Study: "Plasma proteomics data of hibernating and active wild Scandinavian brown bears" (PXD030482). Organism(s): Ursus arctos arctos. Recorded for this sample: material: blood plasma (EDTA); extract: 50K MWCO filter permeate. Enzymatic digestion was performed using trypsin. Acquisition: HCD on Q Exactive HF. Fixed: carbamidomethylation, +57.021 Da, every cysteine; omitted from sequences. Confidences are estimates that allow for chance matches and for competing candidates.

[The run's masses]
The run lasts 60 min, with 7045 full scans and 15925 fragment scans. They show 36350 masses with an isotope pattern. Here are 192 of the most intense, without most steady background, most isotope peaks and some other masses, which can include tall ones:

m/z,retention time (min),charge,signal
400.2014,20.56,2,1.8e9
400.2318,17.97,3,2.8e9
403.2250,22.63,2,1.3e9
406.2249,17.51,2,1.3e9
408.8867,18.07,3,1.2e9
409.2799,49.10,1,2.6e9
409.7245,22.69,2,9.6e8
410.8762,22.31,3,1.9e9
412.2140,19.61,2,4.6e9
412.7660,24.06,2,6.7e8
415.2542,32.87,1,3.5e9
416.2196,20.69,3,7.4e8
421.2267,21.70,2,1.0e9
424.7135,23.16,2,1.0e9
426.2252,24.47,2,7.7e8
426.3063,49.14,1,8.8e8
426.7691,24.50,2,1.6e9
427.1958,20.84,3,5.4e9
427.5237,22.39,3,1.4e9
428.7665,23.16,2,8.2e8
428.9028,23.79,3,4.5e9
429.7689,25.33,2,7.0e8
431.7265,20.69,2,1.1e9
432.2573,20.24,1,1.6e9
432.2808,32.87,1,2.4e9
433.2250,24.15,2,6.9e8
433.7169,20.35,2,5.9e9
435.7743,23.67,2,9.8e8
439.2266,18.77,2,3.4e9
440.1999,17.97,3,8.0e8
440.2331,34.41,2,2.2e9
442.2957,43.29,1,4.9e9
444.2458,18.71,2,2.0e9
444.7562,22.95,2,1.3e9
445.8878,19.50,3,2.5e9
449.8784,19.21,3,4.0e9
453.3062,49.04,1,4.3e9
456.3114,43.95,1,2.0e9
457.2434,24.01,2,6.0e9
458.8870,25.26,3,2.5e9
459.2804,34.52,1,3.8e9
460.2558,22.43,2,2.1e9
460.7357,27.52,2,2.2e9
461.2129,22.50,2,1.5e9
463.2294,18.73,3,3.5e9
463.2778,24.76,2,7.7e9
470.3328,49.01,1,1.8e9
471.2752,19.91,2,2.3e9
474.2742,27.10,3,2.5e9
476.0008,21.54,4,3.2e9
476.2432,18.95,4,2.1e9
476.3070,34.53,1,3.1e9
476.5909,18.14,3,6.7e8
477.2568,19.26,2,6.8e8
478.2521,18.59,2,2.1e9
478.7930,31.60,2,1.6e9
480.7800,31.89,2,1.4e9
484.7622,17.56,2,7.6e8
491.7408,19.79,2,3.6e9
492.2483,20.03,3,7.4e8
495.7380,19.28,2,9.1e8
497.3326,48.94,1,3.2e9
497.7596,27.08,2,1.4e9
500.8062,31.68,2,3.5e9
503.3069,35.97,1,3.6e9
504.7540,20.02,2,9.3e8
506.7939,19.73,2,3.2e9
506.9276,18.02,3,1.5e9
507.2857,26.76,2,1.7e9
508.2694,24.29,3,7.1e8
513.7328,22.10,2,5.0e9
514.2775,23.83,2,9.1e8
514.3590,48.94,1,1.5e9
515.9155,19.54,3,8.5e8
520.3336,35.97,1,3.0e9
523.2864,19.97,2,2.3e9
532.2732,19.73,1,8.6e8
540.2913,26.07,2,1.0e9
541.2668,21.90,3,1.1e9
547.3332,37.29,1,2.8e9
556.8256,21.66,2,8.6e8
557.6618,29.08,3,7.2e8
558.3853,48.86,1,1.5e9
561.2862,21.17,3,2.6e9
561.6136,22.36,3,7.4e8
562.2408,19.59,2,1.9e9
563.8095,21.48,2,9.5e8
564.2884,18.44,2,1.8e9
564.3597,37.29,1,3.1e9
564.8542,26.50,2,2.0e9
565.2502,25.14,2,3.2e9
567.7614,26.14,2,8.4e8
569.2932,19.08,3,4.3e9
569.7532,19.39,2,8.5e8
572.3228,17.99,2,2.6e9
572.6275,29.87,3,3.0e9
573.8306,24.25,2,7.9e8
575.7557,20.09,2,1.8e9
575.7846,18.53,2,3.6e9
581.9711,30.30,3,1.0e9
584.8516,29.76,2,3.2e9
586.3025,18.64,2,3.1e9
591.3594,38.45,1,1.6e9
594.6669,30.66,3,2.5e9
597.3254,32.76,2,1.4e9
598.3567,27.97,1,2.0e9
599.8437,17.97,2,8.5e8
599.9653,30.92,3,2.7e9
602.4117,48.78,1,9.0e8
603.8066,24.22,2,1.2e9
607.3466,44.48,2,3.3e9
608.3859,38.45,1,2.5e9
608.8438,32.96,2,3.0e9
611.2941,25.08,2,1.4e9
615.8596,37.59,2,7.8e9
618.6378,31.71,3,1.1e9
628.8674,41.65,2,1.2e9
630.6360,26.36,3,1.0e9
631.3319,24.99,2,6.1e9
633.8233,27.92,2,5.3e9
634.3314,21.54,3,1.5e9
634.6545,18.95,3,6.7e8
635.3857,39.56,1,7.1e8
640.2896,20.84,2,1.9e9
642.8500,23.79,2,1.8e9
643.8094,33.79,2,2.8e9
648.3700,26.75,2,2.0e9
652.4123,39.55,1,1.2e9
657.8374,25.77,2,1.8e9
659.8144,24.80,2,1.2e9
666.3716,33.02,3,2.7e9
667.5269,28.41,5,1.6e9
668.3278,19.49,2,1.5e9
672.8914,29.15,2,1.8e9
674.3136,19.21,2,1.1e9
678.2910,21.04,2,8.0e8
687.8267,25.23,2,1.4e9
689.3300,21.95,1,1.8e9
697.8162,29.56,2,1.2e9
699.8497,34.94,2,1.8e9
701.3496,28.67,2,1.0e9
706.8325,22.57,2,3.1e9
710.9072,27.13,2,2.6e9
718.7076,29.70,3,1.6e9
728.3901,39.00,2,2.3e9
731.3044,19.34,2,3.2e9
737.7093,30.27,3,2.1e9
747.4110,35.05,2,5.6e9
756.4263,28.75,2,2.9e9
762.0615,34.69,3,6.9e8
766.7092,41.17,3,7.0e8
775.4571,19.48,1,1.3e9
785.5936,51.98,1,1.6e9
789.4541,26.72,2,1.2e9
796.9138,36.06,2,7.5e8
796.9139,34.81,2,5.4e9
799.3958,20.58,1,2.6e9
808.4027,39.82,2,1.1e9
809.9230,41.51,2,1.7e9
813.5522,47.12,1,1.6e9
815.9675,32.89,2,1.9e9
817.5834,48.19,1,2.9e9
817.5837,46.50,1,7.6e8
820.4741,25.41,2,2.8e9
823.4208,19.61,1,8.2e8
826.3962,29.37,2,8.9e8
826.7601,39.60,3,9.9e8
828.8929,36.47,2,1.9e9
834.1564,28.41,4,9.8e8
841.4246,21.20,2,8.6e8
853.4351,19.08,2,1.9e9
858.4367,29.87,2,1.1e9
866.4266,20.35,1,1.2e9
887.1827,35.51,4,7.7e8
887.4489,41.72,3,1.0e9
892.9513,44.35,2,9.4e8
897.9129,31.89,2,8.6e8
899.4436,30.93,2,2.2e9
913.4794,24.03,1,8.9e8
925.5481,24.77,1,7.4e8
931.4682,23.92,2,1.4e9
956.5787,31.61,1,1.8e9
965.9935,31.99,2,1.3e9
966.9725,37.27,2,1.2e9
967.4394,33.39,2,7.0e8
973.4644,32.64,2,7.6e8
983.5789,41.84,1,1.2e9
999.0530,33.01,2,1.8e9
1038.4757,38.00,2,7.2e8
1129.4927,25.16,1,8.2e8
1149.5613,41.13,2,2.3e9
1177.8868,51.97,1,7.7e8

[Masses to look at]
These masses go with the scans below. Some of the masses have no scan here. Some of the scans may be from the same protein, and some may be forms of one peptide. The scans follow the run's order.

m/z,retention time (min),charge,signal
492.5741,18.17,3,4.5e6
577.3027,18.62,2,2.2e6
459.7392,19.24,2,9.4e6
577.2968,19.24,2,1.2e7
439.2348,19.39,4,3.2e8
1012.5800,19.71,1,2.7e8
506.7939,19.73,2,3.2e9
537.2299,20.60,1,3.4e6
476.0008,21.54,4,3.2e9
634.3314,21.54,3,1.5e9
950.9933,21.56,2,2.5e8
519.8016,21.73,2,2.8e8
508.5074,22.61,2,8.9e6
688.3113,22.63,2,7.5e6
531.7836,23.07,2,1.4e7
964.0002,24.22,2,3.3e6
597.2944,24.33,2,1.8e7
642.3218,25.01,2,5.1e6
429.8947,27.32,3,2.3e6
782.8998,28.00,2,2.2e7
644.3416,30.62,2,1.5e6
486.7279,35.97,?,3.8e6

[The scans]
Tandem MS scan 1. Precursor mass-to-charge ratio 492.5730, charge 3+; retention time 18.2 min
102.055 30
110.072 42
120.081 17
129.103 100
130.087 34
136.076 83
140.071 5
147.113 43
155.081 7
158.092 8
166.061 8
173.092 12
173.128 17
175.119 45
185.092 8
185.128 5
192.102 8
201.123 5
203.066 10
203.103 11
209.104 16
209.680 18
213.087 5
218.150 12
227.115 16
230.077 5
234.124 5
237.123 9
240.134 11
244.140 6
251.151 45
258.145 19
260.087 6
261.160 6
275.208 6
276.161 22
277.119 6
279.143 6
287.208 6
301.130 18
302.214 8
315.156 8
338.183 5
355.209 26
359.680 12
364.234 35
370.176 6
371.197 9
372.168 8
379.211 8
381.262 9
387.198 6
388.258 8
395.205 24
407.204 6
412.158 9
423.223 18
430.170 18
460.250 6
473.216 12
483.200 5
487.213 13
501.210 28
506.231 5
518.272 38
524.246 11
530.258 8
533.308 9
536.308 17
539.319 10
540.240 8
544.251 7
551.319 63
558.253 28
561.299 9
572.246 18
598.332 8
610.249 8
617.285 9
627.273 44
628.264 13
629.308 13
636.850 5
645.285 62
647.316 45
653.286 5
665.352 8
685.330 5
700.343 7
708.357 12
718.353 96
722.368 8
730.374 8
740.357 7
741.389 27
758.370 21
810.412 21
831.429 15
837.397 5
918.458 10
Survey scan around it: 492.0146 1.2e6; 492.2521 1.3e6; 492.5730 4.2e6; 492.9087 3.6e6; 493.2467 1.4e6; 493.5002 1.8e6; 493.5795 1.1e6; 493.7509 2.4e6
Sequence: KEDGGASLAEYHAK
Reliability: strong, 90%
Other candidates: none close
Source protein: Apolipoprotein A-I (APOA1, A0A452S0P0, Ursus americanus)
Fragment matches: 129.103 is y1-18, 718.353 is y6, 136.076 is immonium Y, 645.285 is b7, 647.316 is y5, 627.273 is b7-18, 147.113 is y1, 110.072 is immonium H, 518.272 is y4, 130.087 is y1-17, 102.055 is immonium E, 501.210 is internal-AEYH, 558.253 is b6, 355.209 is y3, 758.370 is b8, 258.145 is b2, 430.170 is internal-EYH, 301.130 is internal-YH, 209.104 is internal-HA, 831.429 is y7, 487.213 is b5, 629.308 is y5-18, 628.264 is b7-17, 359.680 is y6^2, 218.150 is y2, 240.134 is b2-18, 918.458 is y8, 617.285 is a7, 530.258 is a6, 372.168 is internal-YHA, 730.374 is a8, 315.156 is y5-18^2, 540.240 is b6-18, 740.357 is b8-18, 700.343 is y6-18, 201.123 is y2-17, 185.128 is internal-LA, 230.077 is internal-DGG, 338.183 is y3-17

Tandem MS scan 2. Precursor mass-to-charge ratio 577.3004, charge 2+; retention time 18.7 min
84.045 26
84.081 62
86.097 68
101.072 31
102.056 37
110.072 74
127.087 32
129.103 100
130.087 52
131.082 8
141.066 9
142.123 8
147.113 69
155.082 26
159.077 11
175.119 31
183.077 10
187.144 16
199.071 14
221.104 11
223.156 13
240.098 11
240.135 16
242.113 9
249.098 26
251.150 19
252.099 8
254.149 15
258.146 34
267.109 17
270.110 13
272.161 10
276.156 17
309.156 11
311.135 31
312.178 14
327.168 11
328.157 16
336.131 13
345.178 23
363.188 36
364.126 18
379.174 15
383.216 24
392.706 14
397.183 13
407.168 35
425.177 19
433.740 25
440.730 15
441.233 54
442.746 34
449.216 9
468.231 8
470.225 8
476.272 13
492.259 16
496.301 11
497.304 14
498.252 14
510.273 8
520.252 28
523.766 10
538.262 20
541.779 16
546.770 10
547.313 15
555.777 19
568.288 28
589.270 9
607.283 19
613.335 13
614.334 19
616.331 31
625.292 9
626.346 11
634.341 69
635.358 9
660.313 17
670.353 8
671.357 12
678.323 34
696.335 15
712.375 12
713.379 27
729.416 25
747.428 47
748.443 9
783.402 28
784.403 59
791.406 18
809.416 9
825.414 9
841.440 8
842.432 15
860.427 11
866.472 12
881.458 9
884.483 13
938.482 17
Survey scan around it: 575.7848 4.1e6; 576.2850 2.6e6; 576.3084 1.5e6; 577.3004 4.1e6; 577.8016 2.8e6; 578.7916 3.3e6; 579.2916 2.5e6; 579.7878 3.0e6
Sequence: ASE[-18.0106]HLSALSEK
Reliability: weak, 55%
Other candidates: AS[-18.0106]EHLSALSEK (very weak, 30%)
These differ only in where the modification sits.
Source protein: Apolipoprotein A-I (APOA1, A0A452S0P0, Ursus americanus)
Fragment matches, assuming the first: 129.103 is y1-18, 110.072 is immonium H, 147.113 is y1, 634.341 is y6, 86.097 is immonium L/I, 84.081 is immonium K-17, 130.087 is y1-17, 747.428 is y7, 102.056 is immonium E, 363.188 is y3, 407.168 is b4, 442.746 is y8^2, 258.146 is y2-18, 678.323 is b7, 616.331 is y6-18, 520.252 is b5, 568.288 is prec-18^2, 84.045 is immonium E-18, 249.098 is internal-E[-18.0106]H, 433.740 is y8-18^2, 729.416 is y7-18, 345.178 is y3-18, 607.283 is b6, 251.150 is internal-HL, 791.406 is b8, 276.156 is y2, 660.313 is b7-18, 541.779 is y10^2, 492.259 is a5, 254.149 is internal-LSA-18, 547.313 is y5, 379.174 is a4, 199.071 is internal-SE[-18.0106], 884.483 is y8, 476.272 is y4, 223.156 is internal-HL-28, 270.110 is b3, 336.131 is internal-SE[-18.0106]H, 866.472 is y8-18, 221.104 is internal-E[-18.0106]H-28, 159.077 is b2, 860.427 is b9-18, 272.161 is internal-LSA, 589.270 is b6-18, 242.113 is a3, 449.216 is internal-SE[-18.0106]HL, 141.066 is b2-18, 252.099 is b3-18, 131.082 is a2

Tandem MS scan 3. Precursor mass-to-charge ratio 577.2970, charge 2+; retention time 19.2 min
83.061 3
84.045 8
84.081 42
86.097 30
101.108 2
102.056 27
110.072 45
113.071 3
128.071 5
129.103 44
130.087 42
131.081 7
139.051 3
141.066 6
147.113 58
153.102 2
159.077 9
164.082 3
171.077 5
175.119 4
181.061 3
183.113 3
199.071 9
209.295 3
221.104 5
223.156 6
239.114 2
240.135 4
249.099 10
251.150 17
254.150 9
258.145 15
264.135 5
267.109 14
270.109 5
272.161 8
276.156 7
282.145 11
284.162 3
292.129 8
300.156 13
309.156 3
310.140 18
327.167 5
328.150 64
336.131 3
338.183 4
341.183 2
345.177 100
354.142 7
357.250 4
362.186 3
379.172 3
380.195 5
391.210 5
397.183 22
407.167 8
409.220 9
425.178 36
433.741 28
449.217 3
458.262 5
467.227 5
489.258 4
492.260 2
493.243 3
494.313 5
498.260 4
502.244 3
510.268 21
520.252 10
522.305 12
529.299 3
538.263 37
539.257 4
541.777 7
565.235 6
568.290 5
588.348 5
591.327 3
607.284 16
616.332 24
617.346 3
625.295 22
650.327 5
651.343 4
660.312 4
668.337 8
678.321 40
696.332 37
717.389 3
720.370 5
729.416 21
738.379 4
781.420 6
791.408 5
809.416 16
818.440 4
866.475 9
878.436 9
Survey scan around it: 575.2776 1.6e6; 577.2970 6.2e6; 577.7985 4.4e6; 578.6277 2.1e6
Sequence: ASEHLSALS[-18.0106]EK
Reliability: moderate, 75%
Other candidates: ASEHLSALSE[-18.0106]K (very weak, 15%)
These differ only in where the modification sits.
Source protein: Apolipoprotein A-I (APOA1, A0A452S0P0, Ursus americanus)
Fragment matches, assuming the first: 345.177 is y3, 328.150 is y3-17, 147.113 is y1, 110.072 is immonium H, 129.103 is y1-18, 130.087 is y1-17, 84.081 is immonium K-17, 678.321 is b7-18, 696.332 is b7, 538.263 is b5, 425.178 is b4, 86.097 is immonium L/I, 433.741 is y8^2, 102.056 is immonium E, 616.332 is y6, 625.295 is b6, 397.183 is a4, 729.416 is y7, 510.268 is a5, 251.150 is internal-HL, 607.284 is b6-18, 809.416 is b8, 258.145 is y2-18, 267.109 is internal-EH, 300.156 is y6-17^2, 249.099 is internal-EH-18, 520.252 is b5-18, 159.077 is b2, 866.475 is y8, 199.071 is internal-S[-18.0106]E, 254.150 is internal-ALS[-18.0106], 409.220 is internal-HLSA, 878.436 is b9, 84.045 is immonium E-18, 407.167 is b4-18, 272.161 is internal-LSA, 668.337 is a7, 276.156 is y2, 541.777 is y10^2, 354.142 is internal-SEH, 131.081 is a2, 223.156 is internal-HL-28, 141.066 is b2-18, 781.420 is a8, 270.109 is b3-18, 467.227 is internal-SEHL, 791.408 is b8-18, 327.167 is y3-18, 458.262 is y4, 380.195 is internal-EHL, 171.077 is internal-S[-18.0106]E-28, 568.290 is prec-18^2, 489.258 is y9-18^2, 498.260 is y9^2, 338.183 is internal-HLS, 529.299 is y5, 336.131 is internal-SEH-18, 183.113 is internal-LS[-18.0106], 181.061 is internal-S[-18.0106]E-18, 101.108 is immonium K, 239.114 is internal-EH-28, 341.183 is internal-SALS[-18.0106]

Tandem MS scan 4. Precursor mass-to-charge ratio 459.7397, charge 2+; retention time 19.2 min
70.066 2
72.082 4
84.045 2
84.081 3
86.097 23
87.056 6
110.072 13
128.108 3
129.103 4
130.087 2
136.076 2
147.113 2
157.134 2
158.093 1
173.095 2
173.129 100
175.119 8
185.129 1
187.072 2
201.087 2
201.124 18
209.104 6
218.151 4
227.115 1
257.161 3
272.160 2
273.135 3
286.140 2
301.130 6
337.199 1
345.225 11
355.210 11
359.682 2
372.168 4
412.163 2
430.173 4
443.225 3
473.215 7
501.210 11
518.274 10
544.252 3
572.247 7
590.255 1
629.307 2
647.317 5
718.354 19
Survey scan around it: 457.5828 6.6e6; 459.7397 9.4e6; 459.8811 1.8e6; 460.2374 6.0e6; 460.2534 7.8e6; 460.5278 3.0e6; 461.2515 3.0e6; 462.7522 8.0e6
Against scan 1, the neutral mass is about 557.23 Da lighter. Recurring here: that scan's y1, y2, y3, y4, y5, y6 and y6^2.
Sequence: SLAEYHAK
Reliability: very strong, 99%
Other candidates: none close
Source protein: Apolipoprotein A-I (APOA1, A0A452S0P0, Ursus americanus)
Fragment matches: 173.129 is a2, 86.097 is immonium L/I, 718.354 is y6, 201.124 is b2, 110.072 is immonium H, 501.210 is internal-AEYH, 355.210 is y3, 518.274 is y4, 209.104 is internal-HA, 301.130 is internal-YH, 647.317 is y5, 218.151 is y2, 430.173 is internal-EYH, 129.103 is y1-18, 372.168 is internal-YHA, 84.081 is immonium K-17, 273.135 is internal-YH-28, 147.113 is y1, 173.095 is internal-AE-28, 201.087 is internal-AE, 136.076 is immonium Y, 157.134 is internal-LA-28, 272.160 is b3, 629.307 is y5-18, 412.163 is internal-EYH-18, 359.682 is y6^2, 130.087 is y1-17, 84.045 is immonium E-18, 337.199 is y3-18, 185.129 is internal-LA

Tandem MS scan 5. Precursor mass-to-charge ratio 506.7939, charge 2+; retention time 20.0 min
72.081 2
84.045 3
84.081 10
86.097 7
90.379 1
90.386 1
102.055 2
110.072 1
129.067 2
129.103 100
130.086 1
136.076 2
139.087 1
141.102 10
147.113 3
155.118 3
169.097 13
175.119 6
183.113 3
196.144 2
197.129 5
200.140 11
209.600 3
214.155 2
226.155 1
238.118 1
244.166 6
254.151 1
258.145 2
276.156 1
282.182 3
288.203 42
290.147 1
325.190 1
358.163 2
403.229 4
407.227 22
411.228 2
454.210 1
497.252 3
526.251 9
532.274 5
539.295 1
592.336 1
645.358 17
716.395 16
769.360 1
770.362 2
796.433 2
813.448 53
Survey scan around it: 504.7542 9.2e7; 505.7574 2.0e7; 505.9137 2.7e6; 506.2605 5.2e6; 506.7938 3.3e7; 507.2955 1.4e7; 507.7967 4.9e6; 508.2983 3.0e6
Sequence: AKPALEDLR
Reliability: very strong, 99%
Other candidates: none close
Source protein: Apolipoprotein A-I (APOA1, A0A452S0P0, Ursus americanus)
Fragment matches: 813.448 is y7, 288.203 is y2, 407.227 is y7^2, 645.358 is y5, 716.395 is y6, 169.097 is internal-PA, 200.140 is b2, 84.081 is immonium K-17, 141.102 is internal-PA-28, 526.251 is internal-PALED, 86.097 is immonium L/I, 175.119 is y1, 532.274 is y4, 403.229 is y3, 282.182 is internal-PAL, 183.113 is b2-17, 84.045 is immonium E-18, 411.228 is b8-17^2, 358.163 is internal-LED, 102.055 is immonium E, 226.155 is internal-KP

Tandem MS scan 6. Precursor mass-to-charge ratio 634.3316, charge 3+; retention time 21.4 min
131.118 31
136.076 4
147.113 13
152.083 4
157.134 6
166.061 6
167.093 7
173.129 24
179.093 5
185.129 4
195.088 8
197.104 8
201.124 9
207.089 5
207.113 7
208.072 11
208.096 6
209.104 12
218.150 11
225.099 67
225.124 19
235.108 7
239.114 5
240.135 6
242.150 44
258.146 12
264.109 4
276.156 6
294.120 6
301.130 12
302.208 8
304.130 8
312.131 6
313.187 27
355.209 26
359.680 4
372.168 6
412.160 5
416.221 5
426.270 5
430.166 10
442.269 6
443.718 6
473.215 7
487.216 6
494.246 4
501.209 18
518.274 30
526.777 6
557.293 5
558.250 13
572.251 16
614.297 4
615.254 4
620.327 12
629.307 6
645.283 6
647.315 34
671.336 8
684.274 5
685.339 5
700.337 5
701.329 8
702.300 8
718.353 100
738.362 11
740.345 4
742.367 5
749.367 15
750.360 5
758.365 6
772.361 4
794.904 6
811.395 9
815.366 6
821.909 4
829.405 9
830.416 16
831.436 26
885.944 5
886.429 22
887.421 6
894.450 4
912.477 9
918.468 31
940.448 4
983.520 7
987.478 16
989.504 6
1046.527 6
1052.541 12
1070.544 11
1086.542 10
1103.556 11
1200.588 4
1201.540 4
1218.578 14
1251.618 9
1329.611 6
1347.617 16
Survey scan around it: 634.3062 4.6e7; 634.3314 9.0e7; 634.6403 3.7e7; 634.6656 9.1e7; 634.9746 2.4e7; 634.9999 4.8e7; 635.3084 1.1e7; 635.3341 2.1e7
Against scan 1, the neutral mass is about 425.28 Da heavier. Shared peaks include scan 1's y2, y3, y4, y5, y6, y6^2, y7 and y8. Shifted by that mass: scan 1's b5 to 912.477 (b9 here), b6 to 983.520 (b10 here), b7 to 1070.544 (b11 here).
Sequence: LQALKEDGGASLAEYHAK
Reliability: very strong, 99%
Other candidates: none close
Source protein: Apolipoprotein A-I (APOA1, A0A452S0P0, Ursus americanus)
Fragment matches: 718.353 is y6, 242.150 is b2, 647.315 is y5, 918.468 is y8, 518.274 is y4, 313.187 is b3, 355.209 is y3, 831.436 is y7, 225.124 is b2-17, 501.209 is internal-AEYH, 830.416 is y16^2, 1347.617 is y13, 1218.578 is y12, 147.113 is y1, 258.146 is internal-KE, 1052.541 is b11-18, 301.130 is internal-YH, 209.104 is internal-HA, 1070.544 is b11, 218.150 is y2, 1103.556 is y11, 738.362 is y14^2, 201.124 is y2-17, 912.477 is b9, 701.329 is y6-17, 983.520 is b10, 240.135 is internal-KE-18, 1046.527 is y10, 372.168 is internal-YHA, 526.777 is b11-18^2, 157.134 is internal-AL-28, 989.504 is y9, 1329.611 is y13-18, 442.269 is internal-ALKE, 794.904 is y15^2, 629.307 is y5-18, 700.337 is y6-18, 426.270 is b4, 416.221 is y7^2, 885.944 is y17-17^2, 1201.540 is y12-17, 821.909 is y16-17^2, 185.129 is internal-AL, 894.450 is y17^2, 359.680 is y6^2, 136.076 is immonium Y

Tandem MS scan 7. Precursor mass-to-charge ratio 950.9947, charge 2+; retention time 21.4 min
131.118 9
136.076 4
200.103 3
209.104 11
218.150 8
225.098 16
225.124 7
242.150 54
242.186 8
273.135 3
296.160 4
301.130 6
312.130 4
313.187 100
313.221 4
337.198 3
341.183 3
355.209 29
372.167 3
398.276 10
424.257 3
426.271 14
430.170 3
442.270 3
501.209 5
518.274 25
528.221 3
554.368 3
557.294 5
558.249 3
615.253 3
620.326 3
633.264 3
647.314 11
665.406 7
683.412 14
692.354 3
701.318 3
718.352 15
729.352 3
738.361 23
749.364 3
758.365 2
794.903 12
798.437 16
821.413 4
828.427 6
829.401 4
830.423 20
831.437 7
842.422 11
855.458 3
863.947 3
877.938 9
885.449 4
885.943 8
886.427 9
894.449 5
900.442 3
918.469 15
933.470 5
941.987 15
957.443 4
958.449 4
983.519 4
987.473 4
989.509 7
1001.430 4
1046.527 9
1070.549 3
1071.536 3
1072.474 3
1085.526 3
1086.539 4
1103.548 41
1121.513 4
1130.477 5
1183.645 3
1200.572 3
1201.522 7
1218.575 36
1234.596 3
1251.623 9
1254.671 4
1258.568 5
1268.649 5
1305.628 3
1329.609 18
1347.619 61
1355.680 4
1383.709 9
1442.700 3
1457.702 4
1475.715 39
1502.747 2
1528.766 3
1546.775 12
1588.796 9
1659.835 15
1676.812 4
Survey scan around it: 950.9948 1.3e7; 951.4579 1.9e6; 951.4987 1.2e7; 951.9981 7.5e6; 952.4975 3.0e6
The same neutral mass as scan 6, in a different charge state and at about the same time. Shared peaks include that scan's y10, y11, y12, y13, y14^2, y15^2, y16^2 and y17^2.
Sequence: LQALKEDGGASLAEYHAK
Reliability: very strong, 99%
Other candidates: none close
Source protein: Apolipoprotein A-I (APOA1, A0A452S0P0, Ursus americanus)
Fragment matches: 313.187 is b3, 1347.619 is y13, 242.150 is b2, 1103.548 is y11, 1475.715 is y14, 1218.575 is y12, 355.209 is y3, 518.274 is y4, 738.361 is y14^2, 830.423 is y16^2, 1329.609 is y13-18, 798.437 is b7, 941.987 is prec-18^2, 718.352 is y6, 1659.835 is y16, 918.469 is y8, 426.271 is b4, 683.412 is b6, 794.903 is y15^2, 1546.775 is b15, 842.422 is b16^2, 647.314 is y5, 209.104 is internal-HA, 398.276 is a4, 1046.527 is y10, 1588.796 is y15, 877.938 is b17^2, 1383.709 is b14, 218.150 is y2, 242.186 is internal-LK, 885.943 is y17-17^2, 225.124 is b2-17, 831.437 is y7, 989.509 is y9, 301.130 is internal-YH, 894.449 is y17^2, 501.209 is internal-AEYH, 296.160 is b3-17, 983.519 is b10, 313.221 is internal-ALK, 1254.671 is b13, 136.076 is immonium Y, 885.449 is y17-18^2, 821.413 is y16-18^2, 1457.702 is y14-18, 372.167 is internal-YHA, 442.270 is internal-ALKE, 554.368 is b5, 337.198 is y3-18, 855.458 is b8, 1070.549 is b11, 1200.572 is y12-18, 200.103 is internal-QA, 273.135 is internal-YH-28, 1528.766 is b15-18, 729.352 is y14-18^2, 692.354 is b14^2, 430.170 is internal-EYH

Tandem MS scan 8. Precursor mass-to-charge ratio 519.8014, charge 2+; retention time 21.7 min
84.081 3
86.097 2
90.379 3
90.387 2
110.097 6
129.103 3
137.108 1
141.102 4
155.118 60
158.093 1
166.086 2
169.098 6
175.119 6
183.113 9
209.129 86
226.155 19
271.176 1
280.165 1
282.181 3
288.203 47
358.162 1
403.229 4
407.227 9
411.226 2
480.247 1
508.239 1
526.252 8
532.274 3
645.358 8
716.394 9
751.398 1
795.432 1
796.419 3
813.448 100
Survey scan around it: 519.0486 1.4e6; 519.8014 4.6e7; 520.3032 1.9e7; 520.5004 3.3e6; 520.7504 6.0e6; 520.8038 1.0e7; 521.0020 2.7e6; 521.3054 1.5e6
Relative to scan 5, the neutral mass is about 26.01 Da heavier. The peaks in common include that scan's y1, y2, y3, y4, y5, y6, y7 and y7^2. Shifted by that mass: scan 5's b2 to 226.155.
Sequence: [+26.0157]-AKPALEDLR
Reliability: strong, 85%
Other candidates: none close
Source protein: Apolipoprotein A-I (APOA1, A0A452S0P0, Ursus americanus)
Fragment matches: 813.448 is y7, 209.129 is b2-17, 288.203 is y2, 226.155 is b2, 407.227 is y7^2, 716.394 is y6, 645.358 is y5, 526.252 is internal-PALED, 169.098 is internal-PA, 175.119 is y1, 403.229 is y3, 141.102 is internal-PA-28, 796.419 is y7-17, 84.081 is immonium K-17, 282.181 is internal-PAL, 532.274 is y4, 86.097 is immonium L/I, 411.226 is internal-PALE, 795.432 is y7-18, 358.162 is internal-LED, 271.176 is y2-17, 751.398 is b7, 158.093 is y1-17

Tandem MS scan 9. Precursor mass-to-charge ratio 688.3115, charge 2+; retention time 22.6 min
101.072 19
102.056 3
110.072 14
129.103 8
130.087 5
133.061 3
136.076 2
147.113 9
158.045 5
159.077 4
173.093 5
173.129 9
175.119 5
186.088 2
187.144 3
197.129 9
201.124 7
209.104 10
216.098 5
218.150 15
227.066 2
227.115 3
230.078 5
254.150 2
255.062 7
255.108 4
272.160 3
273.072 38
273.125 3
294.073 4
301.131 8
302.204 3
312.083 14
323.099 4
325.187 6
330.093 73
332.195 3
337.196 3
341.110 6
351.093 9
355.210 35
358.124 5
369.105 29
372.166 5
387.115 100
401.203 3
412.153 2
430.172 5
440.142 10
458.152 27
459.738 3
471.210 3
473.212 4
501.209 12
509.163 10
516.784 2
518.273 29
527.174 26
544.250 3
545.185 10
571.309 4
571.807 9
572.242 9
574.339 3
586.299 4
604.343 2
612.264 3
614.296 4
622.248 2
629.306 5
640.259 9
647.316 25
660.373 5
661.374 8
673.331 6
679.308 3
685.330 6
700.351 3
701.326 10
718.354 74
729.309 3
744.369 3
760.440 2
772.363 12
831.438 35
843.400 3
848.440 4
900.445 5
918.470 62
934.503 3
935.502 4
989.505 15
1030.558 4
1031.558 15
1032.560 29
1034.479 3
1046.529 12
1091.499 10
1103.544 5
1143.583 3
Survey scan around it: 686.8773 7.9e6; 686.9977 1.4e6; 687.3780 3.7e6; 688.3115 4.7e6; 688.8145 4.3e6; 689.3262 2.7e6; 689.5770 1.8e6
Compared with scan 1, this peptide measures about 100.09 Da lighter. Recurring here: that scan's y1, y2, y3, y4, y5, y6, y7 and y8. Shifted by that mass: that scan's b5 to 387.115 (b4 here), b7 to 545.185 (b6 here).
Sequence: [+27.9949]-EDGGASLAEYHAK
Reliability: strong, 90%
Other candidates: none close
Source protein: Apolipoprotein A-I (APOA1, A0A452S0P0, Ursus americanus)
Fragment matches: 387.115 is b4, 718.354 is y6, 330.093 is b3, 918.470 is y8, 273.072 is b2, 831.438 is y7, 355.210 is y3, 518.273 is y4, 369.105 is b4-18, 458.152 is b5, 527.174 is b6-18, 647.316 is y5, 989.505 is y9, 218.150 is y2, 312.083 is b3-18, 110.072 is immonium H, 1046.529 is y10, 501.209 is internal-AEYH, 701.326 is y6-17, 545.185 is b6, 209.104 is internal-HA, 440.142 is b5-18, 147.113 is y1, 640.259 is b7-18, 129.103 is y1-18, 301.131 is internal-YH, 255.062 is b2-18, 201.124 is y2-17, 1103.544 is y11, 230.078 is internal-DGG, 158.045 is b1, 216.098 is internal-GAS, 130.087 is y1-17, 430.172 is internal-EYH, 629.306 is y5-18, 372.166 is internal-YHA, 159.077 is internal-AS, 337.196 is y3-18, 459.738 is y8^2, 272.160 is internal-ASL, 102.056 is immonium E, 679.308 is prec-18^2, 401.203 is internal-SLAE, 729.309 is b8, 136.076 is immonium Y, 254.150 is internal-ASL-18, 186.088 is internal-GGA

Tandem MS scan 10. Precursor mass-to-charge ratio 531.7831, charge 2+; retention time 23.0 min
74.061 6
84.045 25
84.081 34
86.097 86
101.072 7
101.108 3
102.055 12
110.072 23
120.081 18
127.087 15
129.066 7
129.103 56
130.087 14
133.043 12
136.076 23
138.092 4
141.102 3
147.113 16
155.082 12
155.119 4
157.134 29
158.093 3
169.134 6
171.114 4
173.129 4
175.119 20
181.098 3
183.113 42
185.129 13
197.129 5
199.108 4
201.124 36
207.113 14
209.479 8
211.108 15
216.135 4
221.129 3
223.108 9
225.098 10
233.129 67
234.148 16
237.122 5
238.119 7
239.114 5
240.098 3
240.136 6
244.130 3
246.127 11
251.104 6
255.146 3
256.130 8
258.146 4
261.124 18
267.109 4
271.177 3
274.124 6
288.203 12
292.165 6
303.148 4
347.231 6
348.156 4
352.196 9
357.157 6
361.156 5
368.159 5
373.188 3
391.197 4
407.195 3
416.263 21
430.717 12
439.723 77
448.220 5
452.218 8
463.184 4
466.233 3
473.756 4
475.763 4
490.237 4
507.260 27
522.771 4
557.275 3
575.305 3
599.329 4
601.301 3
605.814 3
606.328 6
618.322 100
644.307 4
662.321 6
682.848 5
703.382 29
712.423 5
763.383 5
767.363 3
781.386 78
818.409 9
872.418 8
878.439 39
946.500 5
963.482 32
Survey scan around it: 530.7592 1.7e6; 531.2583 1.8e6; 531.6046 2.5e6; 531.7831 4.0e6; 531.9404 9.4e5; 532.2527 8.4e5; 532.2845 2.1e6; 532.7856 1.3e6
Sequence: LAPYSDQLR
Reliability: very strong, 99%
Other candidates: none close
Source protein: Apolipoprotein A-I (APOA1, A0A452S0P0, Ursus americanus)
Fragment matches: 618.322 is y5, 86.097 is immonium L/I, 781.386 is y6, 439.723 is y7^2, 878.439 is y7, 157.134 is a2, 84.045 is immonium Q-17, 136.076 is immonium Y, 416.263 is y3, 175.119 is y1, 185.129 is b2, 430.717 is y7-18^2, 288.203 is y2, 101.072 is immonium Q, 463.184 is internal-PYSD, 348.156 is internal-PYS, 391.197 is y6^2, 601.301 is y5-17, 466.233 is y8-18^2, 271.177 is y2-17, 158.093 is y1-17

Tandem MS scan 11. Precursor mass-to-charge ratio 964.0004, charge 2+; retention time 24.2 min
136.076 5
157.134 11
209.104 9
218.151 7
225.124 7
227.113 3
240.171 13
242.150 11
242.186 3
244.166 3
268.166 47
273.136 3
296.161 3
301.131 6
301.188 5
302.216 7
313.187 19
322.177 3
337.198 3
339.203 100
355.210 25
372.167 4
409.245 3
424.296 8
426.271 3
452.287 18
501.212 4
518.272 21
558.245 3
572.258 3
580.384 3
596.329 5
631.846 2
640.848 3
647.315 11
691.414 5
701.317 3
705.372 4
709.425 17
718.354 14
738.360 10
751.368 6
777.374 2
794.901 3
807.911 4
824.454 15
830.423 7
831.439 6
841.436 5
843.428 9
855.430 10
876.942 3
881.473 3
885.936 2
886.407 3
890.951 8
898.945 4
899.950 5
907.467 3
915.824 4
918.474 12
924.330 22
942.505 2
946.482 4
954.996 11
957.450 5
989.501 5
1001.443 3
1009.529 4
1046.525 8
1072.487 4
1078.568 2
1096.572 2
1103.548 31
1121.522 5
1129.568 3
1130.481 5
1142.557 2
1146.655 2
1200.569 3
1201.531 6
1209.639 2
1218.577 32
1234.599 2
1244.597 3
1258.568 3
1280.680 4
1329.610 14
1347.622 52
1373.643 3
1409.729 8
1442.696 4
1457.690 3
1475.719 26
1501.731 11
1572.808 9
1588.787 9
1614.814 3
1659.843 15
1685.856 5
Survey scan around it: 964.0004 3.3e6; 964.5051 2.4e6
Sequence: [+26.0157]-LQALKEDGGASLAEYHAK
Reliability: weak, 45%
Other candidates: none close
Source protein: Apolipoprotein A-I (APOA1, A0A452S0P0, Ursus americanus), if the peptide is right
Fragment matches: 339.203 is b3, 1347.622 is y13, 268.166 is b2, 1218.577 is y12, 1103.548 is y11, 1475.719 is y14, 355.210 is y3, 518.272 is y4, 313.187 is internal-QAL, 452.287 is b4, 709.425 is b6, 1659.843 is y16, 824.454 is b7, 1329.610 is y13-18, 718.354 is y6, 240.171 is a2, 918.474 is y8, 954.996 is prec-18^2, 647.315 is y5, 855.430 is b16^2, 738.360 is y14^2, 1588.787 is y15, 209.104 is internal-HA, 1572.808 is b15, 424.296 is a4, 1409.729 is b14, 890.951 is b17^2, 1046.525 is y10, 218.151 is y2, 830.423 is y16^2, 301.131 is internal-YH, 831.439 is y7, 691.414 is b6-18, 989.501 is y9, 136.076 is immonium Y, 596.329 is b12-18^2, 372.167 is internal-YHA, 1009.529 is b10, 501.212 is internal-AEYH, 705.372 is b14^2, 1280.680 is b13, 1457.690 is y14-18, 640.848 is b13^2, 580.384 is b5, 337.198 is y3-18, 881.473 is b8, 1200.569 is y12-18, 273.136 is internal-YH-28, 322.177 is b3-17, 242.186 is internal-LK, 794.901 is y15^2, 885.936 is y17-17^2, 1209.639 is b12, 1096.572 is b11, 631.846 is b13-18^2

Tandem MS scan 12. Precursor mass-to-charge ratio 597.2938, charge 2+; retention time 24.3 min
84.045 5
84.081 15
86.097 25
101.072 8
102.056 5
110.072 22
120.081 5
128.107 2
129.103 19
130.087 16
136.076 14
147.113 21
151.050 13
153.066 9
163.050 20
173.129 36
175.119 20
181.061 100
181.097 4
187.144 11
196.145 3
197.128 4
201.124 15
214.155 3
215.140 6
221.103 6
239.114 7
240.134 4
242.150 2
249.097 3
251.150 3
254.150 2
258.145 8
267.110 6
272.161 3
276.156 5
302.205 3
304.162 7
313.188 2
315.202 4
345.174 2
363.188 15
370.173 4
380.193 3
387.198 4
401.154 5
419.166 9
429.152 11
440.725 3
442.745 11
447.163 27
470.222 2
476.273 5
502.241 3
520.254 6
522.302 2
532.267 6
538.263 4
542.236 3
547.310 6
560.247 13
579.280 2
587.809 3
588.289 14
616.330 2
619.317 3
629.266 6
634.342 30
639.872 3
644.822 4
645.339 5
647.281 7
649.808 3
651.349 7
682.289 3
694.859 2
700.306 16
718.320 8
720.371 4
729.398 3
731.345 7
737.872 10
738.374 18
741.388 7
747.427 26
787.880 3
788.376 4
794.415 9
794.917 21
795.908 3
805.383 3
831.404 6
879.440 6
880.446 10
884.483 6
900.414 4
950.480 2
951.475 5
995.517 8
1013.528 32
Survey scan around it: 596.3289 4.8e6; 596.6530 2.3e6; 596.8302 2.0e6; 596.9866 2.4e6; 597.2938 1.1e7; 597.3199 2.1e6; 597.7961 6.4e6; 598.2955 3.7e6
Sequence: unassigned

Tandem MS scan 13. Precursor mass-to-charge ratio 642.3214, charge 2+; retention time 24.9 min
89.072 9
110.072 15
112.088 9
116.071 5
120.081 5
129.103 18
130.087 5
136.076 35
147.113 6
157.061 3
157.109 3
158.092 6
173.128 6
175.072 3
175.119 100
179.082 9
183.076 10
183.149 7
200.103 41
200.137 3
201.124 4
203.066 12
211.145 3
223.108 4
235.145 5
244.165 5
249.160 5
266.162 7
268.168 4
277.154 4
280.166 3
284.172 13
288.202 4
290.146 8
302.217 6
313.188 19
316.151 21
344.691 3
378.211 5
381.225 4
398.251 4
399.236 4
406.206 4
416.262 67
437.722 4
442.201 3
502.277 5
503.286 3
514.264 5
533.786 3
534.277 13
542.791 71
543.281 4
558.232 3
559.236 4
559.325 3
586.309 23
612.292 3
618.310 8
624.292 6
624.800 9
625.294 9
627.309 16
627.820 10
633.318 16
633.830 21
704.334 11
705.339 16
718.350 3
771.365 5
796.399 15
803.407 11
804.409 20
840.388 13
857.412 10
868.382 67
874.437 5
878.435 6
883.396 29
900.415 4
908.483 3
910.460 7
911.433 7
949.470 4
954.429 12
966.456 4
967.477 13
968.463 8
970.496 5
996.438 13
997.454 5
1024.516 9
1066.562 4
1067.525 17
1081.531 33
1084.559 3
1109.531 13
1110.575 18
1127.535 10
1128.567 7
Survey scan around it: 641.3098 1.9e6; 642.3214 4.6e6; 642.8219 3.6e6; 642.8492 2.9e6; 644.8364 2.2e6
Sequence: no confident match

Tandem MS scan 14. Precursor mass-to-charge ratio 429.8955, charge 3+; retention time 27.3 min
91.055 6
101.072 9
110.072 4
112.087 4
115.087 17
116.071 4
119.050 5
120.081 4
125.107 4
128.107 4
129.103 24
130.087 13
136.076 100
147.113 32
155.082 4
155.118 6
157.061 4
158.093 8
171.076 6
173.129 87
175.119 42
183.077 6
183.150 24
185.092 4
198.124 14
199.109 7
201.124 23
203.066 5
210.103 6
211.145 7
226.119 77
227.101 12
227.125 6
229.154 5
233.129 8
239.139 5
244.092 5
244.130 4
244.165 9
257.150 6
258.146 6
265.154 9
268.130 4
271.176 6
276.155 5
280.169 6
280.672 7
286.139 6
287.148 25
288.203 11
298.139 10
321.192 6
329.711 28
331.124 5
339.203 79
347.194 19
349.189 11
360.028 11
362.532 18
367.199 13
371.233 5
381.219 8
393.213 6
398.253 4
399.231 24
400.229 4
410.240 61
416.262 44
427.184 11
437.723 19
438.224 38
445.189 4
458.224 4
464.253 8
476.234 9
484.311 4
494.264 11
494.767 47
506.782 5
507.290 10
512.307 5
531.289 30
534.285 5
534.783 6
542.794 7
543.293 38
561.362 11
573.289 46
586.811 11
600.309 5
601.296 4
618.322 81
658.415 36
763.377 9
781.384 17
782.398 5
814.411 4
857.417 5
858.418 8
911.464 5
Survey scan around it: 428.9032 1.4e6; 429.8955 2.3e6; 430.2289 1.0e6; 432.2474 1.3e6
Compared with scan 10, the neutral mass is about 225.11 Da heavier. Shared peaks include scan 10's y1, y2, y3, y5 and y6. Shifted by that mass: that scan's b2 to 410.240 (b4 here).
Sequence: [+26.0157]-AQLAPYSDQLR
Reliability: strong, 90%
Other candidates: none close
Source protein: Apolipoprotein A-I (APOA1, A0A452S0P0, Ursus americanus)
Fragment matches: 136.076 is immonium Y, 618.322 is y5, 339.203 is b3, 226.119 is b2, 410.240 is b4, 416.262 is y3, 175.119 is y1, 531.289 is y4, 399.231 is y3-17, 781.384 is y6, 198.124 is a2, 586.811 is y10-18^2, 288.203 is y2, 507.290 is b5, 763.377 is y6-18, 101.072 is immonium Q, 158.093 is y1-17, 321.192 is b3-18, 271.176 is y2-17, 393.213 is b4-17, 244.092 is internal-DQ, 203.066 is internal-SD, 331.124 is internal-SDQ, 600.309 is y5-18, 601.296 is y5-17, 112.087 is immonium R-17, 398.253 is y3-18

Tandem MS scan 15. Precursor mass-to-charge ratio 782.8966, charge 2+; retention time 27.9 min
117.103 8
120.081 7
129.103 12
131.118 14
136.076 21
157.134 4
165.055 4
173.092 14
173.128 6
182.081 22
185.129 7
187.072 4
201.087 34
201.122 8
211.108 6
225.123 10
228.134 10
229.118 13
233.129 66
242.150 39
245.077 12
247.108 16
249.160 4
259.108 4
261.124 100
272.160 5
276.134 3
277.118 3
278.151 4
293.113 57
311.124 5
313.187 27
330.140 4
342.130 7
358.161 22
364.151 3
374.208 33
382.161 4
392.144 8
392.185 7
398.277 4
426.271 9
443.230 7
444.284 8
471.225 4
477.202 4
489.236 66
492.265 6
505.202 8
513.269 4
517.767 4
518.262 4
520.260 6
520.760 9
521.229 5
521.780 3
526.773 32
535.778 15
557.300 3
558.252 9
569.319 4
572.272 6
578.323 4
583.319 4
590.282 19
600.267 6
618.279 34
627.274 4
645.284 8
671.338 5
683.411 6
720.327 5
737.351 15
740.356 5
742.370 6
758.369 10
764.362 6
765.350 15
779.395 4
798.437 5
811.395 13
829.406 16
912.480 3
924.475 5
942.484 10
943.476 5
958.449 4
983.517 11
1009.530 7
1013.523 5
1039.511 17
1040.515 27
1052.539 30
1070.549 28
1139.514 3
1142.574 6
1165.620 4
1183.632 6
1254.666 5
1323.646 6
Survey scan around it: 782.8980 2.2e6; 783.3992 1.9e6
Relative to scan 6, the neutral mass is about 336.19 Da lighter. The peaks in common include that scan's b2, b3, b4, b9, b10 and b11. Moved by the same mass: that scan's y4 to 182.081 (y1 here), y5 to 311.124 (y2 here), y6 to 382.161 (y3 here).
Sequence: LQALKEDGGASLAEY
Reliability: very strong, 99%
Other candidates: none close
Source protein: Apolipoprotein A-I (APOA1, A0A452S0P0, Ursus americanus)
Fragment matches: 293.113 is y2-18, 242.150 is b2, 526.773 is b11-18^2, 1052.539 is b11-18, 1070.549 is b11, 313.187 is b3, 182.081 is y1, 136.076 is immonium Y, 535.778 is b11^2, 983.517 is b10, 225.123 is b2-17, 426.271 is b4, 1323.646 is y13, 1183.632 is b12, 683.411 is b6, 492.265 is b10^2, 798.437 is b7, 311.124 is y2, 1254.666 is b13, 272.160 is internal-ASL, 382.161 is y3, 398.277 is a4, 1165.620 is b12-18, 583.319 is b12-18^2, 912.480 is b9, 364.151 is y3-18, 1139.514 is y11

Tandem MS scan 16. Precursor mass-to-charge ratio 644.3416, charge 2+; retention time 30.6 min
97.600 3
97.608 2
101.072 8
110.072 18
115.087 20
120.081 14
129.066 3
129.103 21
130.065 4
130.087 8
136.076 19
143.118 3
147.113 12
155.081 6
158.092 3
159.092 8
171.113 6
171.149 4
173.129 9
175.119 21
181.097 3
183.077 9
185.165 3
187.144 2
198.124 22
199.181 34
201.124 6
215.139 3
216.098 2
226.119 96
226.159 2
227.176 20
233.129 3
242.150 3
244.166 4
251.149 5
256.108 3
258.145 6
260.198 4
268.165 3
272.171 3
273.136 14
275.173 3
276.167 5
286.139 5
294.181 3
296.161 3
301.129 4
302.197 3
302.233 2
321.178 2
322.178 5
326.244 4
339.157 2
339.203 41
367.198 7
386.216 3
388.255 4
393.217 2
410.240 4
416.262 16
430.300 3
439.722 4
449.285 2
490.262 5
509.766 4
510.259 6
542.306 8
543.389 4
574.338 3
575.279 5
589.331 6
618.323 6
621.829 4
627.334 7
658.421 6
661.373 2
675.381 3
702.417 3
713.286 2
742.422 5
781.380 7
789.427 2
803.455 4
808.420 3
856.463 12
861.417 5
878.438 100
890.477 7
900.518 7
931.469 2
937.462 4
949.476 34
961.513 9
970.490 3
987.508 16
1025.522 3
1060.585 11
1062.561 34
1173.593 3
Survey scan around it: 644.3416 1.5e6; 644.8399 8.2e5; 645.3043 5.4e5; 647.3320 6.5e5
The same neutral mass as scan 14, in a different charge state, but 3 min later. The peaks in common include scan 14's b2, b3, b4, y1, y3, y5 and y6.
Sequence: [+26.0157]-AQLAPYSDQLR
Reliability: strong, 85%
Other candidates: none close
Source protein: Apolipoprotein A-I (APOA1, A0A452S0P0, Ursus americanus)
Fragment matches: 878.438 is y7, 226.119 is b2, 339.203 is b3, 1062.561 is y9, 949.476 is y8, 198.124 is a2, 175.119 is y1, 136.076 is immonium Y, 416.262 is y3, 101.072 is immonium Q, 781.380 is y6, 618.323 is y5, 322.178 is b3-17, 861.417 is y7-17, 490.262 is b5-17, 439.722 is y7^2, 410.240 is b4, 158.092 is y1-17, 242.150 is internal-QL, 1173.593 is y10-17, 931.469 is y8-18, 393.217 is b4-17

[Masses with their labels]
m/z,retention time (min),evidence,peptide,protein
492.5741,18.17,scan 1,KEDGGASLAEYHAK,APOA1
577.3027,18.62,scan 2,ASE[-18.0106]HLSALSEK (site uncertain),APOA1
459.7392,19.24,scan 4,SLAEYHAK,APOA1
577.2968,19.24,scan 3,ASEHLSALS[-18.0106]EK (site uncertain),APOA1
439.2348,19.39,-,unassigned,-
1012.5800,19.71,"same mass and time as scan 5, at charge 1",AKPALEDLR,APOA1
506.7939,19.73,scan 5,AKPALEDLR,APOA1
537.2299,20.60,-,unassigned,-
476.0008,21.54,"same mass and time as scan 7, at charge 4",LQALKEDGGASLAEYHAK,APOA1
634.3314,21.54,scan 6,LQALKEDGGASLAEYHAK,APOA1
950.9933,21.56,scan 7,LQALKEDGGASLAEYHAK,APOA1
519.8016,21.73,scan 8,[+26.0157]-AKPALEDLR,APOA1
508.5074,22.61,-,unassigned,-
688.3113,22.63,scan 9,[+27.9949]-EDGGASLAEYHAK,APOA1
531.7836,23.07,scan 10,LAPYSDQLR,APOA1
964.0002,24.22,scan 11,[+26.0157]-LQALKEDGGASLAEYHAK (only a guess),"APOA1, if the peptide is right"
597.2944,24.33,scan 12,unassigned,-
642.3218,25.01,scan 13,unassigned,-
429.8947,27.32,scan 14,[+26.0157]-AQLAPYSDQLR,APOA1
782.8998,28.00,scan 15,LQALKEDGGASLAEY,APOA1
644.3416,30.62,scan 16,[+26.0157]-AQLAPYSDQLR,APOA1
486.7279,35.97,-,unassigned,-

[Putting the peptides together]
- Scans 1, 2, 3, 4, 5, 6, 7, 8, 9, 10, 14, 15 and 16: 9 peptides of Apolipoprotein A-I (APOA1, A0A452S0P0, Ursus americanus). These scans cover residues 184-194 and 201-238 of its 266 residues. Scan 11 may belong here too.